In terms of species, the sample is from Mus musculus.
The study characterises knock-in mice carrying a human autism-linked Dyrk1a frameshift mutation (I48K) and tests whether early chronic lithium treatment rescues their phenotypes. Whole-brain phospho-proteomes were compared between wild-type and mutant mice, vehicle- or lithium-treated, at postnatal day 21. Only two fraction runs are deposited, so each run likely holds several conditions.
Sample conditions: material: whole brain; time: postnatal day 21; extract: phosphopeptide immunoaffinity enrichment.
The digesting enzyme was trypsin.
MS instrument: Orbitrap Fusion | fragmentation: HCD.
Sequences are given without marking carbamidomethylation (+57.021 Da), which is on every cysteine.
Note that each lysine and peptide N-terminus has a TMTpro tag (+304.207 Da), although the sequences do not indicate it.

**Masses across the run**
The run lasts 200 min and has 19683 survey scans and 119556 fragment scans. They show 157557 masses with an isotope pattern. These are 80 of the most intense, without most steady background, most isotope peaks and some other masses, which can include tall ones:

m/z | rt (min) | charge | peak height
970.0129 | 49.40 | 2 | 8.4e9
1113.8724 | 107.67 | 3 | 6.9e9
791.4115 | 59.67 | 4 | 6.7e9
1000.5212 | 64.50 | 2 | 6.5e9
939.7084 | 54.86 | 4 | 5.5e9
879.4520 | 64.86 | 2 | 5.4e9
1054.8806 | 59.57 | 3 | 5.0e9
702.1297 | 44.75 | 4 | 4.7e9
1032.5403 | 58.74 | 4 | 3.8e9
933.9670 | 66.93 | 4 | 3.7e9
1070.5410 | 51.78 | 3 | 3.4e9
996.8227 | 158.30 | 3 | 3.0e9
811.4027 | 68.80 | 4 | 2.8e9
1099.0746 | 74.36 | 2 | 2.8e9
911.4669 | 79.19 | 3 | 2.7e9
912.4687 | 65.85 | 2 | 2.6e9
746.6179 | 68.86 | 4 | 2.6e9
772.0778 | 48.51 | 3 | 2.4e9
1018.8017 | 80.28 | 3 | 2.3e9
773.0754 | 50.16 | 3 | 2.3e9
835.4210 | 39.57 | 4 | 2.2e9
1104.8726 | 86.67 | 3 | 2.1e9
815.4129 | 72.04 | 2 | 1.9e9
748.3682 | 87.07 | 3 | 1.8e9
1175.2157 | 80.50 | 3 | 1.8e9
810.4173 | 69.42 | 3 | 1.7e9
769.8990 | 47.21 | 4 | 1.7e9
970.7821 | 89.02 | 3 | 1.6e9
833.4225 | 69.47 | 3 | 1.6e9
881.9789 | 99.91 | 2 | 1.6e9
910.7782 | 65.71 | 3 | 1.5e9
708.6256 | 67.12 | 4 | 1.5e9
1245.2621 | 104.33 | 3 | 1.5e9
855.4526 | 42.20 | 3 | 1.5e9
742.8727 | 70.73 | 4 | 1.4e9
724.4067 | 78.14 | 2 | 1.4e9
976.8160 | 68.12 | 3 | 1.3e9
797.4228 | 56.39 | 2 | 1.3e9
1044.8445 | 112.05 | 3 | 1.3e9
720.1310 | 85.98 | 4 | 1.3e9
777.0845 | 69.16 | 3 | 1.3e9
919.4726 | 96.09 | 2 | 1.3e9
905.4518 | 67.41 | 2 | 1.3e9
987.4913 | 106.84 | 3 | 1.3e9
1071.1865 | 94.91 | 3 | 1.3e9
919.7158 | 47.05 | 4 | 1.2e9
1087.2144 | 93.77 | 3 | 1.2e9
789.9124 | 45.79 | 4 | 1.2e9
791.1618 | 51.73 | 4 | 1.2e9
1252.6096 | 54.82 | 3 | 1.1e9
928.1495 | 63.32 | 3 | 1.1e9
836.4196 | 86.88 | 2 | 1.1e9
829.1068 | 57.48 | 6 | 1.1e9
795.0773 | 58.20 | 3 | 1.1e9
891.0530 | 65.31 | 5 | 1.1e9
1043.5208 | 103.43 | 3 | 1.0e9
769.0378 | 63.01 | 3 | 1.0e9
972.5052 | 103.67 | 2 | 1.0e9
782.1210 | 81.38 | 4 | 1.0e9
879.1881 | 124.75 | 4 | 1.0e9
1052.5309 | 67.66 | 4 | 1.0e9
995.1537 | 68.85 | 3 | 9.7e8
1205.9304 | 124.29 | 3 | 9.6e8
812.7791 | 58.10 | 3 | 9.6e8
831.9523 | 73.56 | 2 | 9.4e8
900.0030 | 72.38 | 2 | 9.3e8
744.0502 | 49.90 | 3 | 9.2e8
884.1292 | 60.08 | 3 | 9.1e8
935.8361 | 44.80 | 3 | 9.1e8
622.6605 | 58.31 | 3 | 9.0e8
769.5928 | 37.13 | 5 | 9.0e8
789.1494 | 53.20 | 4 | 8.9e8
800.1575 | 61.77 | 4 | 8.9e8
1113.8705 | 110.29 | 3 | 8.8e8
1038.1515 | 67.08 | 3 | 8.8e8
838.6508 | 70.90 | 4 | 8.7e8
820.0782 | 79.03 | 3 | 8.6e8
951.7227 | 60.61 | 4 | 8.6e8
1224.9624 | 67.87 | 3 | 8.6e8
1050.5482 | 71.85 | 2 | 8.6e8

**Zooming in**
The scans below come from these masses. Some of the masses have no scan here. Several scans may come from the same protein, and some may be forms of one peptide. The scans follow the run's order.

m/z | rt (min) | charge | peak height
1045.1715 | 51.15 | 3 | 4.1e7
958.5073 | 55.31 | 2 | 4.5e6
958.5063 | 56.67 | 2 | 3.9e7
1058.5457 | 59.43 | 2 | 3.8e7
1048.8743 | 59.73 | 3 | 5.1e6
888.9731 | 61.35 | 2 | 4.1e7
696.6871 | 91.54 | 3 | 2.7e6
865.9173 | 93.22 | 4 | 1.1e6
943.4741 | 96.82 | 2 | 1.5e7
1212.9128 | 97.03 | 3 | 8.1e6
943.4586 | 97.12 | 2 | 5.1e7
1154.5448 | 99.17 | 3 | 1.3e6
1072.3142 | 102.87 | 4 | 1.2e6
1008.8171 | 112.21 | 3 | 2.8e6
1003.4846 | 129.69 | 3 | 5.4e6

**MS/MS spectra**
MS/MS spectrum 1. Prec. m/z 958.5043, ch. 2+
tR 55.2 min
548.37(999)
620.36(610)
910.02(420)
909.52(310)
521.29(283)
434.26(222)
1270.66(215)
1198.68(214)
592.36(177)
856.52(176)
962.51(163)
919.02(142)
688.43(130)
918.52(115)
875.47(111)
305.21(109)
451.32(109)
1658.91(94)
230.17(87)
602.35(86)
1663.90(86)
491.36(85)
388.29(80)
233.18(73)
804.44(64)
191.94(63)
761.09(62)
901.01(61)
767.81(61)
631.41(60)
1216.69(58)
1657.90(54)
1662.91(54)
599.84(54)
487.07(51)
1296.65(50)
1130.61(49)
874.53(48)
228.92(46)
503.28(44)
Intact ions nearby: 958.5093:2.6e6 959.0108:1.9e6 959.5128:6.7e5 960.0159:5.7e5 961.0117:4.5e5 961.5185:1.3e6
Peak labels:
451.32	y1
548.37	y2
1296.65	y10
434.26	b1
521.29	b2
620.36	b3
804.44	b5
875.47	b6
962.51	b7
1130.61	b9
631.41	y3-H3PO4
688.43	y4-H3PO4
856.52	y6-H3PO4
1198.68	y10-H3PO4
599.84	y10-H3PO4 2+
503.28	b2-H2O
602.35	b3-H2O
1270.66	b11-H3PO4
592.36	a3
909.52	precursor-H3PO4 2+
305.21	cleaved tag
910.02	precursor-H3PO4 2+ 13C
Best match: ESVPSASPAGT(+79.97)PK
P(correct): 99%
From: Vacuolar protein sorting 13D (Vps13d, B1ART2)

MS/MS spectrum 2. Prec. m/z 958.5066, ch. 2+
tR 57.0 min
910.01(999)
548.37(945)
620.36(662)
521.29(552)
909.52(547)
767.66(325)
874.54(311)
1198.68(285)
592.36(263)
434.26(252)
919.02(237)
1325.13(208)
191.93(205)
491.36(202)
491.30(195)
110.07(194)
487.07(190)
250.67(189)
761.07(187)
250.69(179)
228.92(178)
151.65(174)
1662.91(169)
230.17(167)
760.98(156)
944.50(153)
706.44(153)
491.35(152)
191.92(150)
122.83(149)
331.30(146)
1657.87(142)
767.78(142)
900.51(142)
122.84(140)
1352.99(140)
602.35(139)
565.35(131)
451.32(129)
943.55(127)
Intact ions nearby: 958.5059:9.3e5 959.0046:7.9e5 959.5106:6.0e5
Same precursor as scan 1, but 2 min later. A modification may sit on another residue here, which would move the fragments between the two sites. The peaks in common include scan 1's b1, b2, b3, y1 and y2.
Peak labels:
451.32	y1
548.37	y2
706.44	y4
874.54	y6
434.26	b1
521.29	b2
620.36	b3
943.55	y7-H3PO4
1198.68	y10-H3PO4
602.35	b3-H2O
944.50	b7-H3PO4
592.36	a3
909.52	precursor-H3PO4 2+
910.01	precursor-H3PO4 2+ 13C
Best match: ESVPSAS(+79.97)PAGTPK
P(correct): 95%
From: Vacuolar protein sorting 13D (Vps13d, B1ART2)

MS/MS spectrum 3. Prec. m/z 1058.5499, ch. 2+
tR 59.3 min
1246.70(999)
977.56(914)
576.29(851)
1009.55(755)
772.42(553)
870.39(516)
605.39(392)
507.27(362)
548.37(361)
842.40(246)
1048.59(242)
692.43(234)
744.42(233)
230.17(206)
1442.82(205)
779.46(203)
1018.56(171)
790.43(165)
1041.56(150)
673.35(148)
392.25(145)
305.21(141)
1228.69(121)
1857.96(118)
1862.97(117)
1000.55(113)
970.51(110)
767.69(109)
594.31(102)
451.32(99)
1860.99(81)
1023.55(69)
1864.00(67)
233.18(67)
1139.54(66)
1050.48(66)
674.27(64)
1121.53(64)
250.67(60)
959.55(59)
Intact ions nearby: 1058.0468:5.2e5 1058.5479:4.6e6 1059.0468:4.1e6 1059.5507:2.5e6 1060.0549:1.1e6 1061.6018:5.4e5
Peak labels:
451.32	y1
548.37	y2
605.39	y3
692.43	y4
779.46	y5
977.56	y7
1048.59	y8
1246.70	y10
1442.82	y12
392.25	b1
507.27	b2
674.27	b3
870.39	b5
1139.54	b8
959.55	y7-H2O
1228.69	y10-H2O
576.29	b3-H3PO4
673.35	b4-H3PO4
772.42	b5-H3PO4
970.51	b7-H3PO4
1050.48	b7-H2O
1041.56	b8-H3PO4
1121.53	b8-H2O
842.40	a5
1009.55	precursor-H3PO4 2+
305.21	cleaved tag
Best match: SDS(+79.97)PVPTAPTSSGPK
P(correct): 99%
From: N(6)-adenosine-methyltransferase catalytic subunit METTL3 (Mettl3, Q8C3P7)

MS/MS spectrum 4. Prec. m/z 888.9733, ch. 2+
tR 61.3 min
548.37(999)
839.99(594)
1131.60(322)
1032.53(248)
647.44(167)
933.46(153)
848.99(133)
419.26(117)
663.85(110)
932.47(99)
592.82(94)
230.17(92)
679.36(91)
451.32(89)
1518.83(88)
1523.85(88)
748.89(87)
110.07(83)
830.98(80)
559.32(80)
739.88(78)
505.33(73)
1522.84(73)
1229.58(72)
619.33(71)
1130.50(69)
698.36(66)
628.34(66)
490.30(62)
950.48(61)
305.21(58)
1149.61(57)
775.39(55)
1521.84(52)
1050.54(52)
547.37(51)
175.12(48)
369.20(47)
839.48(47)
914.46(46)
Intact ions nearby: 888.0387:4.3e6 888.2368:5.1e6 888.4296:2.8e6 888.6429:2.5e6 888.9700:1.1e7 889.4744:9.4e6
Peak labels:
451.32	y1
548.37	y2
647.44	y3
419.26	b1
490.30	b2
1130.50	b8
1229.58	b9
559.32	b3-H3PO4
775.39	b5-H3PO4
933.46	b7-H3PO4
1032.53	b8-H3PO4
1131.60	b9-H3PO4
839.99	precursor-H3PO4 2+
305.21	cleaved tag
Best match: NAS(+79.97)SESAVVPK
P(correct): 80%
Other contenders: NASS(+79.97)ESAVVPK (15%)
From: Vacuolar protein sorting 13D (Vps13d, B1ART2)

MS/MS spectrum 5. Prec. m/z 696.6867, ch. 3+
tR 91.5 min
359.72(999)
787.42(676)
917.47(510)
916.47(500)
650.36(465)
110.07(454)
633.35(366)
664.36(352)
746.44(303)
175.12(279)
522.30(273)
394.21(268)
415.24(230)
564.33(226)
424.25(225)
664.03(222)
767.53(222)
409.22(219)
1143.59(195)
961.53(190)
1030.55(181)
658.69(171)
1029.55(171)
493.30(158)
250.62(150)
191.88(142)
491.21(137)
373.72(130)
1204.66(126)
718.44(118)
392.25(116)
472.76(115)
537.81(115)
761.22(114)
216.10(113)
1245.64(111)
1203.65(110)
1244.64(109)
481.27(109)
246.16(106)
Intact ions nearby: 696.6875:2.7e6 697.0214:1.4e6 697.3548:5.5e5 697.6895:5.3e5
Peak labels:
175.12	y1
246.16	y2
409.22	y3
522.30	y4
650.36	y5
787.42	y6
394.21	y6 2+
916.47	y7
1029.55	y8
1143.59	y9
1244.64	y10
392.25	b1
493.30	b2
564.33	b3
633.35	b4-H3PO4
746.44	b5-H3PO4
961.53	b7-H3PO4
1203.65	b9-H3PO4
664.03	precursor-H3PO4 3+
216.10	internal TN
110.07	Imm-H
664.36	precursor-H3PO4 3+ 13C
917.47	y7 13C
1030.55	y8 13C
1204.66	b9-H3PO4 13C
1245.64	y10 13C
Best match: STAS(+79.97)LTNLEHQIYAR
P(correct): 99%
From: Vacuolar protein sorting 13D (Vps13d, B1ART2)

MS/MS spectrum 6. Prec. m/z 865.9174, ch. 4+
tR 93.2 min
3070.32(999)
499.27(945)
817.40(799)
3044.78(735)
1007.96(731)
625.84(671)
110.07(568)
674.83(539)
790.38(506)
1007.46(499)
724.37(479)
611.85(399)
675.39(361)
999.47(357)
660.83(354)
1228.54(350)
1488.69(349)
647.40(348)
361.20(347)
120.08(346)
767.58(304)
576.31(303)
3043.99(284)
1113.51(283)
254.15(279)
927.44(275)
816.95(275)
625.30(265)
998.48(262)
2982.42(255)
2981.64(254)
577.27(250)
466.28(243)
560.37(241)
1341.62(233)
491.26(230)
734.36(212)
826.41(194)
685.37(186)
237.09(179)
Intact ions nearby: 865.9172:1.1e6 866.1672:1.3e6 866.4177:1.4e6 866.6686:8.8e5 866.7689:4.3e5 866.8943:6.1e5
Peak labels:
361.20	y2
577.27	y4
790.38	y6
927.44	y7
998.48	y8
1113.51	y9
1228.54	y10
1341.62	y11
1488.69	y12
1007.46	y18 2+
560.37	b3
647.40	b4
625.30	b10 2+
674.83	b11 2+
724.37	b12 2+
499.27	b8-H3PO4 2+
576.31	b10-H3PO4 2+
625.84	b11-H3PO4 2+
816.95	b15-H3PO4 2+
254.15	internal PGV
110.07	Imm-H
120.08	Imm-F
1007.96	y18 2+ 13C
Best match: AALSHSGS(+79.97)PGVVPEGNGAFLDDAHNVSEWR
P(correct): 50%
Other contenders: AALSHS(+79.97)GSPGVVPEGNGAFLDDAHNVSEWR (45%)
From: Vacuolar protein sorting 13D (Vps13d, B1ART2)

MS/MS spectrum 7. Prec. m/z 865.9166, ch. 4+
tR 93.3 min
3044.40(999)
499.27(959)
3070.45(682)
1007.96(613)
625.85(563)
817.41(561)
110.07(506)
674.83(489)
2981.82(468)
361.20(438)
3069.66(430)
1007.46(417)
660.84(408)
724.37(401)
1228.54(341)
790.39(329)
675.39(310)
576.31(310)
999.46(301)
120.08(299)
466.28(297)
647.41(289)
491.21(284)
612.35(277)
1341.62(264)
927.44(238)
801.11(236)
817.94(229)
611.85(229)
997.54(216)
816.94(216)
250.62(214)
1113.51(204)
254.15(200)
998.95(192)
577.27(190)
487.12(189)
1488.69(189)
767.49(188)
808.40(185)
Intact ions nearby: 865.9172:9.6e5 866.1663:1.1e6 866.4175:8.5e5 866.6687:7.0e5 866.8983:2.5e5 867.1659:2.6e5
Peak labels:
361.20	y2
577.27	y4
790.39	y6
927.44	y7
1113.51	y9
1228.54	y10
1341.62	y11
1488.69	y12
1007.46	y18 2+
647.41	b4
674.83	b11 2+
724.37	b12 2+
998.95	y18-NH3 2+
997.54	b8-H3PO4
499.27	b8-H3PO4 2+
576.31	b10-H3PO4 2+
625.85	b11-H3PO4 2+
816.94	b15-H3PO4 2+
254.15	internal PGV
491.21	internal FLDD
110.07	Imm-H
120.08	Imm-F
999.46	y18-NH3 2+ 13C
1007.96	y18 2+ 13C
Best match: AALSHS(+79.97)GSPGVVPEGNGAFLDDAHNVSEWR
P(correct): 45%
Other contenders: AALSHSGS(+79.97)PGVVPEGNGAFLDDAHNVSEWR (45%)
From: Vacuolar protein sorting 13D (Vps13d, B1ART2)

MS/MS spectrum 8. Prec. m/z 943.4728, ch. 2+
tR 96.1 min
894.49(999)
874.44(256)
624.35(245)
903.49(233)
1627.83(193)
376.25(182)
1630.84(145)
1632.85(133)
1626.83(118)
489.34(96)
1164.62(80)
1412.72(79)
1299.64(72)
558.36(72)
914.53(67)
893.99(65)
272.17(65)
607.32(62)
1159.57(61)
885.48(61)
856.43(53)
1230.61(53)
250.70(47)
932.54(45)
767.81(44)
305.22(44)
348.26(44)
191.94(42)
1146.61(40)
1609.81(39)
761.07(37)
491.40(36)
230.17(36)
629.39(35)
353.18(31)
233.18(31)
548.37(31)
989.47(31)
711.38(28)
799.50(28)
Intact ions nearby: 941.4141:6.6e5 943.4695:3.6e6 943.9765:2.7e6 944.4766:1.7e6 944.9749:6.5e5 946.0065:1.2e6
Peak labels:
272.17	y2
624.35	y6
711.38	y7
874.44	y8
989.47	y9
1159.57	y11
1230.61	y12
376.25	b1
489.34	b2
607.32	y6-NH3
856.43	y8-H2O
1299.64	y13-H3PO4
1412.72	y14-H3PO4
558.36	b3-H3PO4
629.39	b4-H3PO4
799.50	b6-H3PO4
914.53	b7-H3PO4
1164.62	b9-H3PO4
348.26	a1
894.49	precursor-H3PO4 2+
353.18	internal PPSA
305.22	cleaved tag
Best match: ALS(+79.97)AGLDYSPPSAPR
P(correct): 99%
From: Ataxin-1 (Atxn1, P54254)

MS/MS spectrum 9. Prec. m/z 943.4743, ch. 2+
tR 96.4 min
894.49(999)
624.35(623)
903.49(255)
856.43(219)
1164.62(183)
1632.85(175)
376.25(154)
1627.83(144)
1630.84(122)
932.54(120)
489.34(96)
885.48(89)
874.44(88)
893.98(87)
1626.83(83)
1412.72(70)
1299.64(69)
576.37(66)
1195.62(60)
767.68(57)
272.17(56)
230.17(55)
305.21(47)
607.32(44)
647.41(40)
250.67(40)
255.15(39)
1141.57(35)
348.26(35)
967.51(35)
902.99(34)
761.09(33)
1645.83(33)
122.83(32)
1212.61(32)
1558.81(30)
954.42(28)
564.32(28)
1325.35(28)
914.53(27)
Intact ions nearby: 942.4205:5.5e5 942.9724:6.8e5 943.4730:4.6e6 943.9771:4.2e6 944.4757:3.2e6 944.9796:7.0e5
Same precursor as scan 8 and at about the same time. A modification may sit on another residue here, which would move the fragments between the two sites. Recurring here: that scan's b1, b2, y2 and y6.
Peak labels:
272.17	y2
624.35	y6
376.25	b1
489.34	b2
576.37	b3
647.41	b4
932.54	b7
255.15	y2-NH3
607.32	y6-NH3
856.43	y8-H3PO4
1141.57	y11-H3PO4
1299.64	y13-H3PO4
1412.72	y14-H3PO4
914.53	b7-H2O
1164.62	b9-H3PO4
348.26	a1
894.49	precursor-H3PO4 2+
305.21	cleaved tag
Best match: ALSAGLDYS(+79.97)PPSAPR
P(correct): 99%
From: Ataxin-1 (Atxn1, P54254)

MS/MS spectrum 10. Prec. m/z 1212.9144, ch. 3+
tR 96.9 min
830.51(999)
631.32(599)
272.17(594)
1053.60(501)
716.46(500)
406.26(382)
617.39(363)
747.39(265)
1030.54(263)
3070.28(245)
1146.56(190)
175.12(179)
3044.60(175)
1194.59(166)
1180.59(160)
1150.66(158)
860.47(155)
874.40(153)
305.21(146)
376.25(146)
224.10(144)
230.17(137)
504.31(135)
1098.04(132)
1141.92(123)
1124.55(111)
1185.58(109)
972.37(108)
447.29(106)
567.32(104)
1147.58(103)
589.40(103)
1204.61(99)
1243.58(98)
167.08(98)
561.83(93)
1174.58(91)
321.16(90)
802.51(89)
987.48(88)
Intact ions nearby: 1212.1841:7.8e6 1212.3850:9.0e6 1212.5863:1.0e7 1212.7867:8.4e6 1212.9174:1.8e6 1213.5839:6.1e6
Peak labels:
175.12	y1
631.32	y6
972.37	y9
1243.58	y22 2+
376.25	b1
447.29	b2
504.31	b3
617.39	b4
716.46	b5
830.51	b6
874.40	y9-H3PO4
987.48	y10-H3PO4
1124.55	y11-H3PO4
1194.59	y22-H3PO4 2+
1053.60	b9-H3PO4
1150.66	b10-H3PO4
589.40	a4
802.51	a6
305.21	cleaved tag
Best match: AAGLVNPGS(+79.97)PPPPTQQNQYIHISSS(+79.97)PQSSGR
P(correct): 70%
Other contenders: AAGLVNPGS(+79.97)PPPPTQQNQYIHIS(+79.97)SSPQSSGR (10%); AAGLVNPGS(+79.97)PPPPTQQNQYIHISS(+79.97)SPQSSGR (10%)
From: Ataxin-1 (Atxn1, P54254)

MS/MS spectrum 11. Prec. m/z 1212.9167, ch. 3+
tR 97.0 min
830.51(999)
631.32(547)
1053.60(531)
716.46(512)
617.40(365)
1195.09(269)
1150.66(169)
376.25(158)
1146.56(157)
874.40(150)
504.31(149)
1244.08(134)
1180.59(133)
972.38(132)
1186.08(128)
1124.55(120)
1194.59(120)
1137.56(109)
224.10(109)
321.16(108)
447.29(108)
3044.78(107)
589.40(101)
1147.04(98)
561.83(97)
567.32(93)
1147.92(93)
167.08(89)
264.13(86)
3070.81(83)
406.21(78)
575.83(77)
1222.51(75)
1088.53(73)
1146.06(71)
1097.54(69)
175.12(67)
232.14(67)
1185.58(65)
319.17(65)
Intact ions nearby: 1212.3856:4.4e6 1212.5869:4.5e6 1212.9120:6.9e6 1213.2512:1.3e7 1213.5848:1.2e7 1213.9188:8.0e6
Peak labels:
175.12	y1
232.14	y2
319.17	y3
406.21	y4
631.32	y6
972.38	y9
1222.51	y11
376.25	b1
447.29	b2
504.31	b3
617.40	b4
716.46	b5
830.51	b6
874.40	y9-H3PO4
1124.55	y11-H3PO4
1097.54	y20-H3PO4 2+
1146.06	y21-H3PO4 2+
1194.59	y22-H3PO4 2+
1053.60	b9-H3PO4
1150.66	b10-H3PO4
589.40	a4
1146.56	y21-H3PO4 2+ 13C
1195.09	y22-H3PO4 2+ 13C
Best match: AAGLVNPGS(+79.97)PPPPTQQNQYIHISSS(+79.97)PQSSGR
P(correct): 80%
Other contenders: AAGLVNPGS(+79.97)PPPPTQQNQYIHIS(+79.97)SSPQSSGR (10%); AAGLVNPGS(+79.97)PPPPTQQNQYIHISS(+79.97)SPQSSGR (5%)
From: Ataxin-1 (Atxn1, P54254)

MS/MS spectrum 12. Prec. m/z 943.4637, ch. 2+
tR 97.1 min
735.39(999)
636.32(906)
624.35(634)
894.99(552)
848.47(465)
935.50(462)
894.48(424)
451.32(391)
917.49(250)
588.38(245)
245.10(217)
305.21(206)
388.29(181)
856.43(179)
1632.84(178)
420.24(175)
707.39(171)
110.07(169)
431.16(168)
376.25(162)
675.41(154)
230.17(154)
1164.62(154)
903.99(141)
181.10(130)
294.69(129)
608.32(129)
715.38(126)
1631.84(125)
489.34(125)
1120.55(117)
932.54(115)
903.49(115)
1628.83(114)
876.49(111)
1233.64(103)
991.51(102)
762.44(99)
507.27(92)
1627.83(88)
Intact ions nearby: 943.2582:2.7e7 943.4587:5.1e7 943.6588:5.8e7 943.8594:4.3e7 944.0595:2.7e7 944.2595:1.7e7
The same precursor as scan 8. A modification may sit on another residue here, which would move the fragments between the two sites. Recurring here: scan 8's b1, b2 and y6.
Peak labels:
624.35	y6
376.25	b1
489.34	b2
932.54	b7
856.43	y8-H3PO4
1164.62	b9-H3PO4
894.48	precursor-H3PO4 2+
305.21	cleaved tag
894.99	precursor-H3PO4 2+ 13C
Best match: ALSAGLDYS(+79.97)PPSAPR
P(correct): 85%
From: Ataxin-1 (Atxn1, P54254)

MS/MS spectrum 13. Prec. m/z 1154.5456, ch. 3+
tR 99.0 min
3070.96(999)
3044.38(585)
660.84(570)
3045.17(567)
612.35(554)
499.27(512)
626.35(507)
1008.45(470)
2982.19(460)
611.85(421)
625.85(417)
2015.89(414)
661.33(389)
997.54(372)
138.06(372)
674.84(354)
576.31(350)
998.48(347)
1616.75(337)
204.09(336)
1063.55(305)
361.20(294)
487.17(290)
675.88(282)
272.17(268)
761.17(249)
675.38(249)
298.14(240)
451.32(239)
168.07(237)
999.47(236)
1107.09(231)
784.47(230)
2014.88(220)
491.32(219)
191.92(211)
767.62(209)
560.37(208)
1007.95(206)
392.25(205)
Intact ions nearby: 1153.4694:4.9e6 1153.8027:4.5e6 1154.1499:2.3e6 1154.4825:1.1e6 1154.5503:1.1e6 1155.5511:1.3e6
Peak labels:
361.20	y2
998.48	y8
1616.75	y14
2014.88	y18
1007.95	y18 2+
560.37	b3
784.47	b5
674.84	b11 2+
997.54	b8-H3PO4
499.27	b8-H3PO4 2+
576.31	b10-H3PO4 2+
625.85	b11-H3PO4 2+
675.38	b12-H3PO4 2+
675.88	b12-H3PO4 2+ 13C
1008.45	y18 2+ 13C
2015.89	y18 13C
Best match: AALSHSGS(+79.97)PGVVPEGN(+0.98)GAFLDDAHNVSEWR
P(correct): 90%
From: Vacuolar protein sorting 13D (Vps13d, B1ART2)

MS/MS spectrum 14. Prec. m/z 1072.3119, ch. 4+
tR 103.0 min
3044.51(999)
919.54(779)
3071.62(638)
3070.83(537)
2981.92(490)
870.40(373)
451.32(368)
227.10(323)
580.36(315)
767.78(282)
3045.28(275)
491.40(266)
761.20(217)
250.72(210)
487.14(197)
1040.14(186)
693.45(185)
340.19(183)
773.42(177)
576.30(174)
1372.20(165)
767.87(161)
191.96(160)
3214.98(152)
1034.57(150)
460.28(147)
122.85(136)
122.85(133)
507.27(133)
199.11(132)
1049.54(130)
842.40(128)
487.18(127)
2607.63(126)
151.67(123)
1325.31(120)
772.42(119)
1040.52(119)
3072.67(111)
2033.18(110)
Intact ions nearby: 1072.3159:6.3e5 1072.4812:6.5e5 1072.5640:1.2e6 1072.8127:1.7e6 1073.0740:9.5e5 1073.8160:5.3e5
Against scan 3, the neutral mass is about 2170.13 Da heavier. Shared peaks include scan 3's b2, b5 and y1.
Peak labels:
451.32	y1
580.36	y2
693.45	y3
919.54	y5
460.28	y5 2+
1034.57	y6
773.42	y11 2+
507.27	b2
870.40	b5
1049.54	b15 2+
576.30	b3-H3PO4
772.42	b5-H3PO4
842.40	a5
340.19	internal PEL
Best match: SDS(+79.97)PVPTAPTSSGPKPSTTSVAPELATDPELEK
P(correct): 90%
From: N(6)-adenosine-methyltransferase catalytic subunit METTL3 (Mettl3, Q8C3P7)

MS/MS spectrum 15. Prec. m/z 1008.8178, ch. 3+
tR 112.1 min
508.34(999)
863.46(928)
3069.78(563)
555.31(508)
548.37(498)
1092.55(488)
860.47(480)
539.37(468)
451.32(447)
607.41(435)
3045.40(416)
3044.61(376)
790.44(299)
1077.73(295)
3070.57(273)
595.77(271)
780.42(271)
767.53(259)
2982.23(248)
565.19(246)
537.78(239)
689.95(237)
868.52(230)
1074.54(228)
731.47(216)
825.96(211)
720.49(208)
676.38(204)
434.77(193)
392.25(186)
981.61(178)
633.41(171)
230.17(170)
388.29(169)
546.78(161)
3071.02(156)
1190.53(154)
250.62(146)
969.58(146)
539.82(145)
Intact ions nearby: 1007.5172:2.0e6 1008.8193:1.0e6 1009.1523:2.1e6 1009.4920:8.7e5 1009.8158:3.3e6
Peak labels:
451.32	y1
508.34	y2
607.41	y3
720.49	y4
539.82	y7 2+
392.25	b1
555.31	b2
780.42	b4
863.46	b5-H3PO4
Best match: SYPQT(+79.97)PPPS(+79.97)PSVDEPNM(+15.99)LVGK
P(correct): 70%
Other contenders: SYPQT(+79.97)PPPSPS(+79.97)VDEPNM(+15.99)LVGK (15%)
From: Vacuolar protein sorting 13D (Vps13d, B1ART2)

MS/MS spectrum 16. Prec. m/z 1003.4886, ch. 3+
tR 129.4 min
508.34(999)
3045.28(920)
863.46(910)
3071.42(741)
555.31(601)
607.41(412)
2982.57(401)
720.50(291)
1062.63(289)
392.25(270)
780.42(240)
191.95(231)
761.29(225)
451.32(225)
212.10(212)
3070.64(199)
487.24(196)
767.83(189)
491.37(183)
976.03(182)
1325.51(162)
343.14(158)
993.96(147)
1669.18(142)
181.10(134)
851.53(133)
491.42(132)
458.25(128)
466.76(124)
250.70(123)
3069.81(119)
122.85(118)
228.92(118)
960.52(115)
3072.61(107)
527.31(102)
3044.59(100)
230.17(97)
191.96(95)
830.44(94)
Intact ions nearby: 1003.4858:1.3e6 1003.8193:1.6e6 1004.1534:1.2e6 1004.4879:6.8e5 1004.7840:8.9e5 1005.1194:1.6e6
Peak labels:
451.32	y1
508.34	y2
607.41	y3
720.50	y4
851.53	y5
1062.63	y7
392.25	b1
555.31	b2
780.42	b4
863.46	b5-H3PO4
960.52	b6-H3PO4
527.31	a2
212.10	internal PN
343.14	internal PNM
Best match: SYPQT(+79.97)PPPS(+79.97)PSVDEPNMLVGK
P(correct): 75%
Other contenders: SYPQT(+79.97)PPPSPS(+79.97)VDEPNMLVGK (20%)
From: Vacuolar protein sorting 13D (Vps13d, B1ART2)

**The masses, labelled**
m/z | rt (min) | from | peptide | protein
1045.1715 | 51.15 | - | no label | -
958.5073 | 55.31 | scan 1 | ESVPSASPAGT(+79.97)PK | Vps13d
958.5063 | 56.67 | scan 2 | ESVPSAS(+79.97)PAGTPK | Vps13d
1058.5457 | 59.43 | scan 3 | SDS(+79.97)PVPTAPTSSGPK | Mettl3
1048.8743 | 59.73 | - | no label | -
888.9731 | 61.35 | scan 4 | NAS(+79.97)SESAVVPK (site uncertain) | Vps13d
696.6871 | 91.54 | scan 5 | STAS(+79.97)LTNLEHQIYAR | Vps13d
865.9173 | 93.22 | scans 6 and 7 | AALSHSGS(+79.97)PGVVPEGNGAFLDDAHNVSEWR (site uncertain) | Vps13d
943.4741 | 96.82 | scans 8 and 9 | ALSAGLDYS(+79.97)PPSAPR | Atxn1
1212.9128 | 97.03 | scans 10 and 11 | AAGLVNPGS(+79.97)PPPPTQQNQYIHISSS(+79.97)PQSSGR (site uncertain) | Atxn1
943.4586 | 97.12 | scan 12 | ALSAGLDYS(+79.97)PPSAPR | Atxn1
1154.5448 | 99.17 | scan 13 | AALSHSGS(+79.97)PGVVPEGN(+0.98)GAFLDDAHNVSEWR | Vps13d
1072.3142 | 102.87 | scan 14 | SDS(+79.97)PVPTAPTSSGPKPSTTSVAPELATDPELEK | Mettl3
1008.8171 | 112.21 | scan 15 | SYPQT(+79.97)PPPS(+79.97)PSVDEPNM(+15.99)LVGK (site uncertain) | Vps13d
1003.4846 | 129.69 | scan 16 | SYPQT(+79.97)PPPS(+79.97)PSVDEPNMLVGK (site uncertain) | Vps13d

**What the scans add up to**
- Scans 1, 2, 4, 5, 6, 7, 13, 15 and 16: 5 peptides of Vacuolar protein sorting 13D (Vps13d, B1ART2). These scans cover residues 1758-1778, 2074-2086, 2433-2443, 2862-2876 and 2913-2942 of its 4390 residues.
- Scans 3 and 14: 2 peptides of N(6)-adenosine-methyltransferase catalytic subunit METTL3 (Mettl3, Q8C3P7). These scans cover residues 48-80 of its 580 residues.
- Scans 8, 9, 10, 11 and 12: 2 peptides of Ataxin-1 (Atxn1, P54254). These scans cover residues 79-93 and 205-235 of its 791 residues.